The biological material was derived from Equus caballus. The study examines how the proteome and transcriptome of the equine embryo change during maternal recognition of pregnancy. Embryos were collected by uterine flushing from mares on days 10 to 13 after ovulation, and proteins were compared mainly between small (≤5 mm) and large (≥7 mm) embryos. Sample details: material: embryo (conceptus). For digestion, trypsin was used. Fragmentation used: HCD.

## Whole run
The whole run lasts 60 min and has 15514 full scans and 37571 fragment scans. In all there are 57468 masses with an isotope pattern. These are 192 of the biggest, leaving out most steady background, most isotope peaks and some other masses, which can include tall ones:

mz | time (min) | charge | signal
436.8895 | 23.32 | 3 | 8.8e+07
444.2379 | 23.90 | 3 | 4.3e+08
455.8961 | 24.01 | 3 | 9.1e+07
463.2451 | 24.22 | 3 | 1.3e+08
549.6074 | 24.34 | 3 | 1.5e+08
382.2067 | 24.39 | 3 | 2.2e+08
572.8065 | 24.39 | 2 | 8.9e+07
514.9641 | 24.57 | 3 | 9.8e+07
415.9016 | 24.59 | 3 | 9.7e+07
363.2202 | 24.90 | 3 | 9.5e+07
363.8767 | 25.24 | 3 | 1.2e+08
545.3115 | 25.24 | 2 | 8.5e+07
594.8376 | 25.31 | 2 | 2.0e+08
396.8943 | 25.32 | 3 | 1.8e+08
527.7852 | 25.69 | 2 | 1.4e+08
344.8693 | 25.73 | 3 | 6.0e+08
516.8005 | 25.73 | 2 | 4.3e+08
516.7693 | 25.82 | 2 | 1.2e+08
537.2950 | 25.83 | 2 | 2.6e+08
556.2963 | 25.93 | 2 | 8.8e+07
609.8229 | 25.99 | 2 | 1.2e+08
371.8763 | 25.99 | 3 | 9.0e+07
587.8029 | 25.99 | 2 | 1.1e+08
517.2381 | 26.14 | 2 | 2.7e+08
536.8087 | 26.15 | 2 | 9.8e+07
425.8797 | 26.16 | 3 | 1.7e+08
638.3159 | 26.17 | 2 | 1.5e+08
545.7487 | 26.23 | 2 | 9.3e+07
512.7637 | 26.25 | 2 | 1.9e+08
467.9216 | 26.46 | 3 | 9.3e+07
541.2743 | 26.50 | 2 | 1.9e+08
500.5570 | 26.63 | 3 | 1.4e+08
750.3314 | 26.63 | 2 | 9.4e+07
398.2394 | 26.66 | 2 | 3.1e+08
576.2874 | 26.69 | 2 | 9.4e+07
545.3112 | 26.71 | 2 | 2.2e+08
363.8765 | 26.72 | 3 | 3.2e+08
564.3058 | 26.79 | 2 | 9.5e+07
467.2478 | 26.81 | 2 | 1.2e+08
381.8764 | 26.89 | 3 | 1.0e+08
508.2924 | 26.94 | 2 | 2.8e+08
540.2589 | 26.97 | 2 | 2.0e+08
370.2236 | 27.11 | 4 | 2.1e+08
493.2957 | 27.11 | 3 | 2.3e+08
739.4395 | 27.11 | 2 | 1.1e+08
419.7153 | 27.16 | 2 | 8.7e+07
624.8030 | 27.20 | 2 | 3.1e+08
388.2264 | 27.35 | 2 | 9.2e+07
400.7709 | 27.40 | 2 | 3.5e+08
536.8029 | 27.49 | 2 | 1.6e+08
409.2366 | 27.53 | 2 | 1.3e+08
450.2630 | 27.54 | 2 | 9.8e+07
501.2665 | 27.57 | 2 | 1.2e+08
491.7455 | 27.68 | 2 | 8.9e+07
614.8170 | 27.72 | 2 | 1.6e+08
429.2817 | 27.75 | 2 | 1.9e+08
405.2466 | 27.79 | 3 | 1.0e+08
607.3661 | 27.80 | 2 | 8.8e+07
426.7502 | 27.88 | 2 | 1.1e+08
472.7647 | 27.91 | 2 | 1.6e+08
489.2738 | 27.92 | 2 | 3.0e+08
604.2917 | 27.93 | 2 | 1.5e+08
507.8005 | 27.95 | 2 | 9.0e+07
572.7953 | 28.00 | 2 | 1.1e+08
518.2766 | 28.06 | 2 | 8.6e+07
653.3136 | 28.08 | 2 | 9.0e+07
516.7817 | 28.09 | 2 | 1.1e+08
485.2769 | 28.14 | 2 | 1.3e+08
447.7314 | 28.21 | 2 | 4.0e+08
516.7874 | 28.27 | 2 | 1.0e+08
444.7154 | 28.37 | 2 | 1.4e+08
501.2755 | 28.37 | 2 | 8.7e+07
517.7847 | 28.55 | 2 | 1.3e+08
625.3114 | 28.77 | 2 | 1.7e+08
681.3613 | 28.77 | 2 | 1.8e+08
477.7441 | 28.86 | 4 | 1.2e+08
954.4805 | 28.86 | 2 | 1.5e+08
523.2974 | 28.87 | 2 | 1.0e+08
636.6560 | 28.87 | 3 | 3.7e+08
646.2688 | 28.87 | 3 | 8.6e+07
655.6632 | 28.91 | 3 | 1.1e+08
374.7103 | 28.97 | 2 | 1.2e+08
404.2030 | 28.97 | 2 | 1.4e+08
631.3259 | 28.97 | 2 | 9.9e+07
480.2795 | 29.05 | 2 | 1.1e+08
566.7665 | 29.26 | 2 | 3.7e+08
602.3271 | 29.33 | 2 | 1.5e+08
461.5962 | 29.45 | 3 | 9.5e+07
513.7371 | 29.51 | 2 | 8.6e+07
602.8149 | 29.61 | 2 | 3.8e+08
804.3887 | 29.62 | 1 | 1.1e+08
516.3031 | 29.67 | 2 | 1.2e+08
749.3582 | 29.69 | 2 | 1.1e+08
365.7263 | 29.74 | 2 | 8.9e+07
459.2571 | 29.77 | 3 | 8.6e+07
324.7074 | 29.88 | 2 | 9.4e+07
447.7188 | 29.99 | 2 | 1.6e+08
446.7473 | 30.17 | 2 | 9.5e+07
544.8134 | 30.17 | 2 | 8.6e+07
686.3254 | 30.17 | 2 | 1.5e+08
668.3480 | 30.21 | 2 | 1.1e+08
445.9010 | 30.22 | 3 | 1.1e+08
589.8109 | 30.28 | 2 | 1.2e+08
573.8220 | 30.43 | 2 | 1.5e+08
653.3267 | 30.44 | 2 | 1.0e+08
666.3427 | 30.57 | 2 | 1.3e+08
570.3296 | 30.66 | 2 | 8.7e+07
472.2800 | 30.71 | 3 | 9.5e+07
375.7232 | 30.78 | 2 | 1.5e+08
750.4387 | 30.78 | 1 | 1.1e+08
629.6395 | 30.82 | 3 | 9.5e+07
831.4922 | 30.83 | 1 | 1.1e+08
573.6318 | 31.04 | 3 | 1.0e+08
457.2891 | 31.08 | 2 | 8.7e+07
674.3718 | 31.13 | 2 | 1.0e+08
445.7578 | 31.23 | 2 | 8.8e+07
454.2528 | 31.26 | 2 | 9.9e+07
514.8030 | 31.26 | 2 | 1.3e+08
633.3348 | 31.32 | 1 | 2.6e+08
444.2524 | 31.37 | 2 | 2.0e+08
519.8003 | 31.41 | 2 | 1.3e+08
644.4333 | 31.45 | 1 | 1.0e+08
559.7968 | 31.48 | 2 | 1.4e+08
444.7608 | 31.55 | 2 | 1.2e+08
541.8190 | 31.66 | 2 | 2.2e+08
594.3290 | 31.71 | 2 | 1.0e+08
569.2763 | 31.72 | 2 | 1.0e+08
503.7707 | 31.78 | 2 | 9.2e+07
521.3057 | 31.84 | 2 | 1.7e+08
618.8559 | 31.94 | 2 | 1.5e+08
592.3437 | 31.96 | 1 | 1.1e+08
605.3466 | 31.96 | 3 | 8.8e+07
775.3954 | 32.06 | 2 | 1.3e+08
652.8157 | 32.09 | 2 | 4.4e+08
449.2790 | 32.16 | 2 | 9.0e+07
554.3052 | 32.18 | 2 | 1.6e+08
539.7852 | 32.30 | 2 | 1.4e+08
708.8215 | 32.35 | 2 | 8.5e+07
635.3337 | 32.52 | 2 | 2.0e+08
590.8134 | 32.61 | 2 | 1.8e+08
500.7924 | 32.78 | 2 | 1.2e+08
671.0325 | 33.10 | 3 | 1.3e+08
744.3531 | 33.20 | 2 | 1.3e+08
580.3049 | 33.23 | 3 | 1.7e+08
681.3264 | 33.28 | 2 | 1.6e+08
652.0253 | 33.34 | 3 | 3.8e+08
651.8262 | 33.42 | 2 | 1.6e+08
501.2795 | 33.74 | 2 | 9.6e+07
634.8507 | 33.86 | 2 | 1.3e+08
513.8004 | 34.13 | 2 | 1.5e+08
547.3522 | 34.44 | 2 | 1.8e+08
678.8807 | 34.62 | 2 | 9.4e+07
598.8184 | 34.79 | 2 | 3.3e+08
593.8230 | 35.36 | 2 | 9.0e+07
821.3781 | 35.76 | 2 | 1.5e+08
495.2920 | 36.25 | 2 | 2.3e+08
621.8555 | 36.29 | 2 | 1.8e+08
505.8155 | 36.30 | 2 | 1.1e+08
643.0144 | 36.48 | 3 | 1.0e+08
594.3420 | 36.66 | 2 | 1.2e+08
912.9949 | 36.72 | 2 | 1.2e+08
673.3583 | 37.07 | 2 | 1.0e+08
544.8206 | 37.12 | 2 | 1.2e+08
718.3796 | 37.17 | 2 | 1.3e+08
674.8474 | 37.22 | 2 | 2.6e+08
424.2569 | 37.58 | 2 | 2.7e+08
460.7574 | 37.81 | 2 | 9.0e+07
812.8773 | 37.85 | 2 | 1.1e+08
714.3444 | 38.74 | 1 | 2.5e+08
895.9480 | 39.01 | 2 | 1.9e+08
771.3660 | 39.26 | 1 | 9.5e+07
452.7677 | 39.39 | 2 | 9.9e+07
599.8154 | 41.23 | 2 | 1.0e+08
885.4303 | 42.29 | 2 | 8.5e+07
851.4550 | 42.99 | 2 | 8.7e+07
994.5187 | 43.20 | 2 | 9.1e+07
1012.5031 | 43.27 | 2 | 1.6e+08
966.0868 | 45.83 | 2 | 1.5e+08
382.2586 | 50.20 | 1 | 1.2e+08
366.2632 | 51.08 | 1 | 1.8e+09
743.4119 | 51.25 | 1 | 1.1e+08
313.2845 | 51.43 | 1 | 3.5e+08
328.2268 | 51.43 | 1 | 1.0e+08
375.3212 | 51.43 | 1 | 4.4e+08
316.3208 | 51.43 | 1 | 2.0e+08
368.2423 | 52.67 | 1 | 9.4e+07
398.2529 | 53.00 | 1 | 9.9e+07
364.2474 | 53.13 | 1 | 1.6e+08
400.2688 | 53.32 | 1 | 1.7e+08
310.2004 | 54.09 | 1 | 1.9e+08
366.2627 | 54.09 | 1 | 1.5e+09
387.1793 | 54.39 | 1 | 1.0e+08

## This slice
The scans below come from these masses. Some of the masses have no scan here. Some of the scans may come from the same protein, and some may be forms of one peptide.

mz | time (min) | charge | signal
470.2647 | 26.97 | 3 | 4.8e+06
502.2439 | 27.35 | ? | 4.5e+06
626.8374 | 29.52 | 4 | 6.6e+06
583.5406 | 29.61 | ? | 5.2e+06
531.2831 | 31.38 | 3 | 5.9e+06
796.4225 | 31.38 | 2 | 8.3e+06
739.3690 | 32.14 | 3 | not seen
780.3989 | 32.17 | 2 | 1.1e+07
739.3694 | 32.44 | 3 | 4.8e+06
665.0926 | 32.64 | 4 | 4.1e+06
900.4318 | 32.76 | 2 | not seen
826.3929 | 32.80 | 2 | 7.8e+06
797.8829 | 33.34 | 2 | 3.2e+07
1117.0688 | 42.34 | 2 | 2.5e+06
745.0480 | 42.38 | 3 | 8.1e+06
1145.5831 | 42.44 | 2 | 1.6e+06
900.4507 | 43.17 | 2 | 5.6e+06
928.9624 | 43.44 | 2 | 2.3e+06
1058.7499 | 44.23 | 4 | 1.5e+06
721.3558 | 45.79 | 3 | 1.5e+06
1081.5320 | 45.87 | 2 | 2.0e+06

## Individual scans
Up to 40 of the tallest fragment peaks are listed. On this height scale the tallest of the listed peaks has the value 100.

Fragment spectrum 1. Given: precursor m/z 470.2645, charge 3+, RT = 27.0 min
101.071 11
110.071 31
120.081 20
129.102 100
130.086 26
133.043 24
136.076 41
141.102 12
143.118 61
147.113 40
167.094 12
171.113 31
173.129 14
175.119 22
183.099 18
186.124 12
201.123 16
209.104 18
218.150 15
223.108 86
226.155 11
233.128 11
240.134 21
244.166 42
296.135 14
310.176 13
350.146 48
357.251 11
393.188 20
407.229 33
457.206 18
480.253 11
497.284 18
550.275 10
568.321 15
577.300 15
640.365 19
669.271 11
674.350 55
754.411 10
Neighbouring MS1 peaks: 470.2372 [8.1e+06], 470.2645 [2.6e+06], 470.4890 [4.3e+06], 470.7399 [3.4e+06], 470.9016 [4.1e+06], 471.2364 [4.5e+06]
Best candidate: VAVE(cam)AKNPADLPK (toss-up); VAVEAK(cam)NPADLPK (long shot); (cam)-VAVEAKNPADLPK (long shot)
Localization is not certain.
Annotated peaks, taking the likeliest candidate:
147.113	y1
244.166	y2
357.251	y3
640.365	y6
754.411	y7
171.113	b2
129.102	y1-H2O
130.086	y1-NH3
226.155	y2-H2O
143.118	a2

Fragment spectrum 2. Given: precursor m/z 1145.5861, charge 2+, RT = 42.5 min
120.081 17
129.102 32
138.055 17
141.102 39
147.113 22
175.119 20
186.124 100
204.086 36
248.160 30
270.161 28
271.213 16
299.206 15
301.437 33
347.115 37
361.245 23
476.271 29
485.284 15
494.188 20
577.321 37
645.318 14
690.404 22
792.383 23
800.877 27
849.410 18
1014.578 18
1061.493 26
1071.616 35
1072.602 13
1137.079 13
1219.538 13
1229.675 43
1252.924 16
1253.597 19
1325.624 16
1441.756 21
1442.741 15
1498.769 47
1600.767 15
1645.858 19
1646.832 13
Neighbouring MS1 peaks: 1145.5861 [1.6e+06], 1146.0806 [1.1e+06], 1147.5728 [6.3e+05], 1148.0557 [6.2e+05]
Best candidate: (cam)-KIWC(cam)FGPDGTGPNILTDITK (toss-up); K(cam)IWC(cam)FGPDGTGPNILTDITK (long shot)
Localization is not certain.
Annotated peaks, taking the likeliest candidate:
147.113	y1
248.160	y2
361.245	y3
476.271	y4
577.321	y5
690.404	y6
1014.578	y9
1071.616	y10
1229.675	y12
1441.756	y14
1498.769	y15
1645.858	y16
186.124	b1
299.206	b2
485.284	b3
645.318	b4
792.383	b5
849.410	b6
1061.493	b8
1219.538	b10
1600.767	b14
800.877	b14^2
129.102	y1-H2O
271.213	a2
1137.079	p-NH3^2
347.115	internal-WC(cam)
494.188	internal-WC(cam)F
120.081	imm F

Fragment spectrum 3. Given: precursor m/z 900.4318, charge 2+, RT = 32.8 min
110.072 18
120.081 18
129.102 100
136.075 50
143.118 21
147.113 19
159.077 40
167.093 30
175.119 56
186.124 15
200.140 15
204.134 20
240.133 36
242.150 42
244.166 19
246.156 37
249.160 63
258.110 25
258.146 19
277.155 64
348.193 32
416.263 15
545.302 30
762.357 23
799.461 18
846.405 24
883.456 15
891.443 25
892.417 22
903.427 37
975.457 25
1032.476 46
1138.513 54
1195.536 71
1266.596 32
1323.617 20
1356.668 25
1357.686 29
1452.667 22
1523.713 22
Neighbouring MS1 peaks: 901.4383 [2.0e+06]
Best candidate: YLAEKYEWD(cam)VAEAR (toss-up); YLAEKYE(cam)WDVAEAR (long shot)
Localization is not certain.
Annotated peaks, taking the likeliest candidate:
175.119	y1
246.156	y2
545.302	y5
903.427	y7
1032.476	y8
1195.536	y9
1323.617	y10
1452.667	y11
1523.713	y12
762.357	y12^2
277.155	b2
348.193	b3
249.160	a2
240.133	internal-EK-H2O
258.146	internal-EK
136.075	imm Y

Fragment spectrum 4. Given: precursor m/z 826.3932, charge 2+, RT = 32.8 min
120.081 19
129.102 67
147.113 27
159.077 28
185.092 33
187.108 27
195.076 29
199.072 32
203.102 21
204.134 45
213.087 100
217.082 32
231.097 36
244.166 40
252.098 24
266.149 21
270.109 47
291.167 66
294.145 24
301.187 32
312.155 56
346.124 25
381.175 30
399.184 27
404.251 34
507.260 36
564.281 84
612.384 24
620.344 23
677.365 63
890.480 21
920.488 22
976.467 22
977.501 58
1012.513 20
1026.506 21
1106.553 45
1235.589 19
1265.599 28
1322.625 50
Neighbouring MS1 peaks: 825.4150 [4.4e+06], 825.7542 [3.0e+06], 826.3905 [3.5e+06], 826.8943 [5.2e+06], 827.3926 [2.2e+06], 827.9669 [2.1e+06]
Best candidate: no reliable match

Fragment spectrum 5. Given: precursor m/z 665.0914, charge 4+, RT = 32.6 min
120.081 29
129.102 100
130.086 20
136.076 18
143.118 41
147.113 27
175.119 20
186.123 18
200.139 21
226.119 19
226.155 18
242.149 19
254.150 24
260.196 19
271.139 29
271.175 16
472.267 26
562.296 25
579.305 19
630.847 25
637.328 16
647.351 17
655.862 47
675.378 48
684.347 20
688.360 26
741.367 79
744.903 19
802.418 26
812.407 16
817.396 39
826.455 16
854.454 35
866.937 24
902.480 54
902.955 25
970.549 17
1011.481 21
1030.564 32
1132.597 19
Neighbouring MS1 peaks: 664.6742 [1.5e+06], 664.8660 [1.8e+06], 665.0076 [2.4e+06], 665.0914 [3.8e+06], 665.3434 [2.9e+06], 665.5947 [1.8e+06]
Best candidate: ARPFPDGLAEDIDKGEVSSRQELK (near certain)
Annotated peaks:
147.113	y1
260.196	y2
254.150	y6^3
1132.597	y10
630.847	y11^2
688.360	y12^2
744.903	y13^2
802.418	y14^2
866.937	y15^2
472.267	b4
684.347	b6
741.367	b7
854.454	b8
129.102	y1-H2O
130.086	y1-NH3
826.455	a8
242.149	internal-GLA
120.081	imm F

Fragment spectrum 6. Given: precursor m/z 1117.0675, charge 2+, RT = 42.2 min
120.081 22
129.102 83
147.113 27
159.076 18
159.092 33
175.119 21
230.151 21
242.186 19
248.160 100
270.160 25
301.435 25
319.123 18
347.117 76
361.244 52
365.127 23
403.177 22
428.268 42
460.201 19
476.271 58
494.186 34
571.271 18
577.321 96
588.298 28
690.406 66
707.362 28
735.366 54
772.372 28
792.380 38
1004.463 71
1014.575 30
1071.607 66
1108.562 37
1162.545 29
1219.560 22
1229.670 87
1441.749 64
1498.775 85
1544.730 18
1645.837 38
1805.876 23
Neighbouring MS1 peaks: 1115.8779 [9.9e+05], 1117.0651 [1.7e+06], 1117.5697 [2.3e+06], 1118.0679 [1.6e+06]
Best candidate: KIWC(cam)FGPDGTGPNILTDITK (near certain)
Annotated peaks:
147.113	y1
248.160	y2
361.244	y3
476.271	y4
577.321	y5
690.406	y6
1014.575	y9
1071.607	y10
1229.670	y12
1441.749	y14
1498.775	y15
1645.837	y16
1805.876	y17
242.186	b2
428.268	b3
588.298	b4
735.366	b5
792.380	b6
1004.463	b8
1162.545	b10
1219.560	b11
772.372	b14^2
129.102	y1-H2O
230.151	y2-H2O
571.271	b4-NH3
1108.562	p-NH3^2
159.076	internal-GT
319.123	internal-WC(cam)-CO
347.117	internal-WC(cam)
365.127	internal-C(cam)FG
460.201	internal-IWC(cam)
494.186	internal-WC(cam)F
120.081	imm F
159.092	imm W

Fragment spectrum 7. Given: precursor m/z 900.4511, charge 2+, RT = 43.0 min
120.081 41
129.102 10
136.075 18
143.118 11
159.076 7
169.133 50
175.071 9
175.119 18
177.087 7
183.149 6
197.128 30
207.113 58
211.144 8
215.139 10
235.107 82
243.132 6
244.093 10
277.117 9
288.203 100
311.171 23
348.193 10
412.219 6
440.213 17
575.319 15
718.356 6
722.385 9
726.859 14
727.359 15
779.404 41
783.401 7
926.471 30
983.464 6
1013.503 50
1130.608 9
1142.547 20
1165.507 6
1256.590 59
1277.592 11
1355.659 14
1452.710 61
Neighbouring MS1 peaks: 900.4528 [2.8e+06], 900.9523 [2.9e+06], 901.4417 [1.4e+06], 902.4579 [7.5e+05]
Best candidate: AYLPVNESFGFTADLR (near certain)
Annotated peaks:
175.119	y1
288.203	y2
575.319	y5
722.385	y6
779.404	y7
926.471	y8
1013.503	y9
1142.547	y10
1256.590	y11
1355.659	y12
1452.710	y13
726.859	y13^2
783.401	y14^2
235.107	b2
348.193	b3
207.113	a2
169.133	internal-PV-CO
183.149	internal-LP-CO
197.128	internal-PV
211.144	internal-LP
244.093	internal-NE
311.171	internal-PVN
440.213	internal-PVNE
120.081	imm F
136.075	imm Y
727.359	y13^2+i

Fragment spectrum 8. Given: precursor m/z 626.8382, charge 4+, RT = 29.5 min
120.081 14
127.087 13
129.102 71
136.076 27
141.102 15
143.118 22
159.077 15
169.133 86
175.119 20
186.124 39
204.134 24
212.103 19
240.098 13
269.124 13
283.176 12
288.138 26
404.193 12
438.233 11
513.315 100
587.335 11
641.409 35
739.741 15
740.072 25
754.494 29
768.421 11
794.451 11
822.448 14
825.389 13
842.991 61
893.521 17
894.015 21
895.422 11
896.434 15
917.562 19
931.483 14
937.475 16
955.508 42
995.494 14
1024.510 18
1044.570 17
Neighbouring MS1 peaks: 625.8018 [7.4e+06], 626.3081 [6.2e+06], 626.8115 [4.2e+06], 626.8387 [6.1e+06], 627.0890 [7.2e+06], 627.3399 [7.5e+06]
Best candidate: (carb)-IMGPNYTPGKKEDLYLKPIQR (long shot)
Annotated peaks:
175.119	y1
513.315	y4
641.409	y5
754.494	y6
917.562	y7
842.991	y14^2
893.521	y15^2
739.741	y19^3
288.138	b2
129.102	a1
186.124	internal-GK
212.103	internal-PN
269.124	internal-GPN
283.176	internal-PGK
136.076	imm Y
740.072	y19^3+i
894.015	y15^2+i

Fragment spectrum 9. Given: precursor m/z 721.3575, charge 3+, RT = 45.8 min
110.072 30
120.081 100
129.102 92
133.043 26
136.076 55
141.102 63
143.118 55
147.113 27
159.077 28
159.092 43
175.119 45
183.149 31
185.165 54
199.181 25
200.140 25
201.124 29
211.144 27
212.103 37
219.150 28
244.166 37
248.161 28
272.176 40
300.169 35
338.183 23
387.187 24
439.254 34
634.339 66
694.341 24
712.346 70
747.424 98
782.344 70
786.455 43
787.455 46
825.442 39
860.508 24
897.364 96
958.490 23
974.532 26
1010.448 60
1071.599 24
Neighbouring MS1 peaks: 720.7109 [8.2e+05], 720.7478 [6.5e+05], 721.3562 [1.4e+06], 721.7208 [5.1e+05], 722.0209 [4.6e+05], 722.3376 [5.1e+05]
Best candidate: IWC(cam)FGPDGTGPNILTD(cam)ITK (toss-up)
Annotated peaks:
147.113	y1
248.161	y2
634.339	y5
747.424	y6
860.508	y7
974.532	y8
1071.599	y9
300.169	b2
129.102	y1-H2O
272.176	a2
387.187	internal-LTD(cam)
120.081	imm F
133.043	imm C(cam)
159.092	imm W

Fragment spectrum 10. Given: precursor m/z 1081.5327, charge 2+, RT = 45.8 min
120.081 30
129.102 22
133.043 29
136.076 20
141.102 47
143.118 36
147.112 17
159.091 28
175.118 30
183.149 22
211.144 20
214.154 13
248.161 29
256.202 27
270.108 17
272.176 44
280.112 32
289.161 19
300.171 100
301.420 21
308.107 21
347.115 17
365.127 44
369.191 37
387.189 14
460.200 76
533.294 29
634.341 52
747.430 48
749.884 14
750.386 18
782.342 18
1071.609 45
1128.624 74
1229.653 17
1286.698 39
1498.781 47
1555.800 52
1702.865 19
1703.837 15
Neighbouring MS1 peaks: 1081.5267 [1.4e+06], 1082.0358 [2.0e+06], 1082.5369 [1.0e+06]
Best candidate: IWC(cam)FGPDGTGPNILTD(cam)ITK (likely)
Annotated peaks:
147.112	y1
248.161	y2
533.294	y4
634.341	y5
747.430	y6
1071.609	y9
1128.624	y10
1229.653	y11
1286.698	y12
1498.781	y14
749.884	y14^2
1555.800	y15
1702.865	y16
300.171	b2
460.200	b3
129.102	y1-H2O
272.176	a2
270.108	internal-GPD
280.112	internal-C(cam)F-CO
308.107	internal-C(cam)F
347.115	internal-WC(cam)
365.127	internal-C(cam)FG
387.189	internal-LTD(cam)
120.081	imm F
133.043	imm C(cam)
159.091	imm W
750.386	y14^2+i

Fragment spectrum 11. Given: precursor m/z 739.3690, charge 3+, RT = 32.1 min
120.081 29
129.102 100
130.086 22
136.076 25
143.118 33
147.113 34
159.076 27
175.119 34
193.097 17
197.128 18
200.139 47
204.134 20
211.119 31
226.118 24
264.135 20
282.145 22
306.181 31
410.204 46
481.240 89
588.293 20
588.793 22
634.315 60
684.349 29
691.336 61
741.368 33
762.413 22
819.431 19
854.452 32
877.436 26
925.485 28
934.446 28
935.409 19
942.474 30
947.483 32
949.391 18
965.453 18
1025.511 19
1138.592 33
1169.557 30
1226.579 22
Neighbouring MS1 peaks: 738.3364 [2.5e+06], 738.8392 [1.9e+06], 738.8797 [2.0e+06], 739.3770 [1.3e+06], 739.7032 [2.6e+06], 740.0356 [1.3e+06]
Best candidate: ARPFPDGLAED(cam)IDKGEVSSR (long shot); ARPFPDGLAE(cam)DIDKGEVSSR (long shot); ARPFPDGLAEDIDKGE(cam)VSSR (long shot); ARPFPDGLAEDID(cam)KGEVSSR (long shot)
Localization is not certain.
Annotated peaks, taking the likeliest candidate:
175.119	y1
634.315	y6
762.413	y7
877.436	y8
684.349	b6
741.368	b7
854.452	b8
925.485	b9
1226.579	b11
211.119	b2-NH3
120.081	imm F

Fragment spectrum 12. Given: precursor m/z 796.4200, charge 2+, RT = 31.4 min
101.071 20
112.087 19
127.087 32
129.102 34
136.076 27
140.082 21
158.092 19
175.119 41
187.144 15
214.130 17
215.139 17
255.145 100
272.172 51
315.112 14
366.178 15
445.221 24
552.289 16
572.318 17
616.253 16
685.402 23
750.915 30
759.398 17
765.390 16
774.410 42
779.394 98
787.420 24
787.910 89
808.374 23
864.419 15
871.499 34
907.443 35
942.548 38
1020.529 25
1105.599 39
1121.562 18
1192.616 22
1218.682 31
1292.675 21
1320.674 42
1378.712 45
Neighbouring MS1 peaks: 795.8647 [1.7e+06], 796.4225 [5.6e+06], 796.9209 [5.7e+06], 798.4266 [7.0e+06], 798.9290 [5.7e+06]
Best candidate: (cam)-RC(cam)LYASVLTAQPR (very likely)
Annotated peaks:
175.119	y1
272.172	y2
572.318	y5
685.402	y6
871.499	y8
1105.599	y10
1218.682	y11
1378.712	y12
214.130	b1
808.374	b6
907.443	b7
1020.529	b8
1192.616	b10
1320.674	b11
158.092	y1-NH3
255.145	y2-NH3
445.221	b7-H2O^2
552.289	b9-H2O^2
1292.675	a11
787.420	p-H2O^2
787.910	p-NH3^2
187.144	internal-LT-CO
215.139	internal-LT
101.071	imm Q
112.087	imm R-NH3
136.076	imm Y

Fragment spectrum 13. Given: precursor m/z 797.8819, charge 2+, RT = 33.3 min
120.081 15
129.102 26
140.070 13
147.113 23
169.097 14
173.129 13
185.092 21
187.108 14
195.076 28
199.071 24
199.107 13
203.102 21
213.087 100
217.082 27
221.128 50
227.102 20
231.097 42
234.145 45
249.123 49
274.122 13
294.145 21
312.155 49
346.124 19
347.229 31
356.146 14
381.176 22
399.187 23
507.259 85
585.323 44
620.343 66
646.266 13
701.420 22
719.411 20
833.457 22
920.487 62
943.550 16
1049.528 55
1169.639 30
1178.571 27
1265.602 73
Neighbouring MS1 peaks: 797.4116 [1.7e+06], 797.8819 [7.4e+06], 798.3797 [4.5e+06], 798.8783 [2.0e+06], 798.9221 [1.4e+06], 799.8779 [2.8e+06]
Best candidate: ETVSEESNVLC(cam)LSK (near certain)
Annotated peaks:
147.113	y1
234.145	y2
347.229	y3
507.259	y4
620.343	y5
719.411	y6
833.457	y7
920.487	y8
1049.528	y9
1178.571	y10
1265.602	y11
231.097	b2
129.102	y1-H2O
213.087	b2-H2O
312.155	b3-H2O
399.187	b4-H2O
203.102	a2
169.097	internal-VS-H2O
187.108	internal-VS
199.071	internal-SE-H2O
217.082	internal-SE
274.122	internal-LC(cam)
346.124	internal-SEE

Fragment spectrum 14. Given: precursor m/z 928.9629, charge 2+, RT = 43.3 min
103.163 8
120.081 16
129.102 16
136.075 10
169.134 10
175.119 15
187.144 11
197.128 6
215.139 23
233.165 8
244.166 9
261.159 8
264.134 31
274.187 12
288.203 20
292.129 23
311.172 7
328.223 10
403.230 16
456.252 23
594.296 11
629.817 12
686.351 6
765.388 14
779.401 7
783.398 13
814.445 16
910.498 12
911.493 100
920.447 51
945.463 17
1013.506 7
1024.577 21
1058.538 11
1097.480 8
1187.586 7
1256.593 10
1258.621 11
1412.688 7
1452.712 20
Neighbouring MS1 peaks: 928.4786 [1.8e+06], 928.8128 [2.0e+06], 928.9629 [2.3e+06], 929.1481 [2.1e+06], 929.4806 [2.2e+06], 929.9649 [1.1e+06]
Best candidate: no confident match

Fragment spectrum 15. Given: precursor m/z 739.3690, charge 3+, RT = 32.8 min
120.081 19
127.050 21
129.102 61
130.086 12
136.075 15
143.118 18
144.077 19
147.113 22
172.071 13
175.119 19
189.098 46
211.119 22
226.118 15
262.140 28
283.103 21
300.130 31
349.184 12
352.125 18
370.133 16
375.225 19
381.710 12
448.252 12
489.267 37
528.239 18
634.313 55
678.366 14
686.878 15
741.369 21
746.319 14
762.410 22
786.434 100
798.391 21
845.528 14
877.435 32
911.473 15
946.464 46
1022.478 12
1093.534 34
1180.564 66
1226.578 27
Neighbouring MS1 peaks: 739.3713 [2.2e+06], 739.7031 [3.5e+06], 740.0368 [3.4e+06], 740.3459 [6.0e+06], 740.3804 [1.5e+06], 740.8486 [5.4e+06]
Best candidate: ARPFPD(cam)GLAEDIDKGEVSSR (toss-up); (cam)-ARPFPDGLAEDIDKGEVSSR (long shot)
Localization is not certain.
Annotated peaks, taking the likeliest candidate:
175.119	y1
349.184	y3
448.252	y4
634.313	y6
762.410	y7
381.710	y7^2
877.435	y8
946.464	y17^2
741.369	b6
798.391	b7
911.473	b8
1226.578	b11
211.119	b2-NH3
1093.534	b10-H2O
120.081	imm F

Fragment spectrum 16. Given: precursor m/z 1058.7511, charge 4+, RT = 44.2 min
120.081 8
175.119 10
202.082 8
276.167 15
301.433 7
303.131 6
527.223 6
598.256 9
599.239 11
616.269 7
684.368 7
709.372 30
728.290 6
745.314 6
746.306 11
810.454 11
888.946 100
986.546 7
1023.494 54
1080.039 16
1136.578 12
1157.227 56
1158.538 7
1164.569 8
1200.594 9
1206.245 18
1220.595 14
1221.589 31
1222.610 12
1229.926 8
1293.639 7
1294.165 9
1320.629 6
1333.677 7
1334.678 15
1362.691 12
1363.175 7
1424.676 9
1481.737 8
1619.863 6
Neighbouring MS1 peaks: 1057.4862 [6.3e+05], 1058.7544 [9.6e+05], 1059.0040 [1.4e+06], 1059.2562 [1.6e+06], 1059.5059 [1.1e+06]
Best candidate: SNTGGQAFPQC(cam)VFDHWQILPGDPFDSTSRPSQVVAETR (very likely)
Annotated peaks:
175.119	y1
276.167	y2
709.372	y13^2
888.946	y16^2
1023.494	y19^2
1080.039	y20^2
1136.578	y21^2
1293.639	y23^2
1157.227	y30^3
1206.245	y31^3
1229.926	y32^3
202.082	b2
303.131	b3
616.269	b7
527.223	b6-H2O
598.256	b7-H2O
599.239	b7-NH3
746.306	b8-NH3
120.081	imm F

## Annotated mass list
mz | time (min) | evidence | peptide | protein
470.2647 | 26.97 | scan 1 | VAVE(cam)AKNPADLPK (only a guess) | EEF2, if the peptide is right
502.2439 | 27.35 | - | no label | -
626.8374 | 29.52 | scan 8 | (carb)-IMGPNYTPGKKEDLYLKPIQR (only a guess) | EEF2, if the peptide is right
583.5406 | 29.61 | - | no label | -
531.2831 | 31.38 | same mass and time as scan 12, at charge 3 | (cam)-RC(cam)LYASVLTAQPR | EEF2
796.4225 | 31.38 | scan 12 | (cam)-RC(cam)LYASVLTAQPR | EEF2
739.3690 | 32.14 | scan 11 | ARPFPDGLAED(cam)IDKGEVSSR (only a guess) | EEF2, if the peptide is right
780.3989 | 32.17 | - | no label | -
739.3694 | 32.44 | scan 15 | ARPFPD(cam)GLAEDIDKGEVSSR (uncertain) | EEF2, if the peptide is right
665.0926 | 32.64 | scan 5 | ARPFPDGLAEDIDKGEVSSRQELK | EEF2
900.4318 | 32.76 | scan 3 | YLAEKYEWD(cam)VAEAR (uncertain) | EEF2, if the peptide is right
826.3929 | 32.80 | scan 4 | no label | -
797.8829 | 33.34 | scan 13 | ETVSEESNVLC(cam)LSK | EEF2
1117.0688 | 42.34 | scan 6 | KIWC(cam)FGPDGTGPNILTDITK | EEF2
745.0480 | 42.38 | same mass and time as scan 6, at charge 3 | KIWC(cam)FGPDGTGPNILTDITK | EEF2
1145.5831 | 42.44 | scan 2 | (cam)-KIWC(cam)FGPDGTGPNILTDITK (site uncertain) | EEF2
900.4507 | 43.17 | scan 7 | AYLPVNESFGFTADLR | EEF2
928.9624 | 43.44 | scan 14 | no label | -
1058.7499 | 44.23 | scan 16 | SNTGGQAFPQC(cam)VFDHWQILPGDPFDSTSRPSQVVAETR | EEF2
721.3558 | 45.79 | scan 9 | IWC(cam)FGPDGTGPNILTD(cam)ITK (only a guess) | EEF2, if the peptide is right
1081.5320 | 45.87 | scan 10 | IWC(cam)FGPDGTGPNILTD(cam)ITK (uncertain) | EEF2, if the peptide is right

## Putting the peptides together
- Scans 2, 5, 6, 7, 12, 13 and 16: 6 peptides of Elongation factor 2 (EEF2, F6UUS3). These scans cover residues 581-594, 606-629, 648-667, 727-739 and 786-839 of its 886 residues. Scans 1, 3, 8, 9, 10, 11 and 15 may belong here too.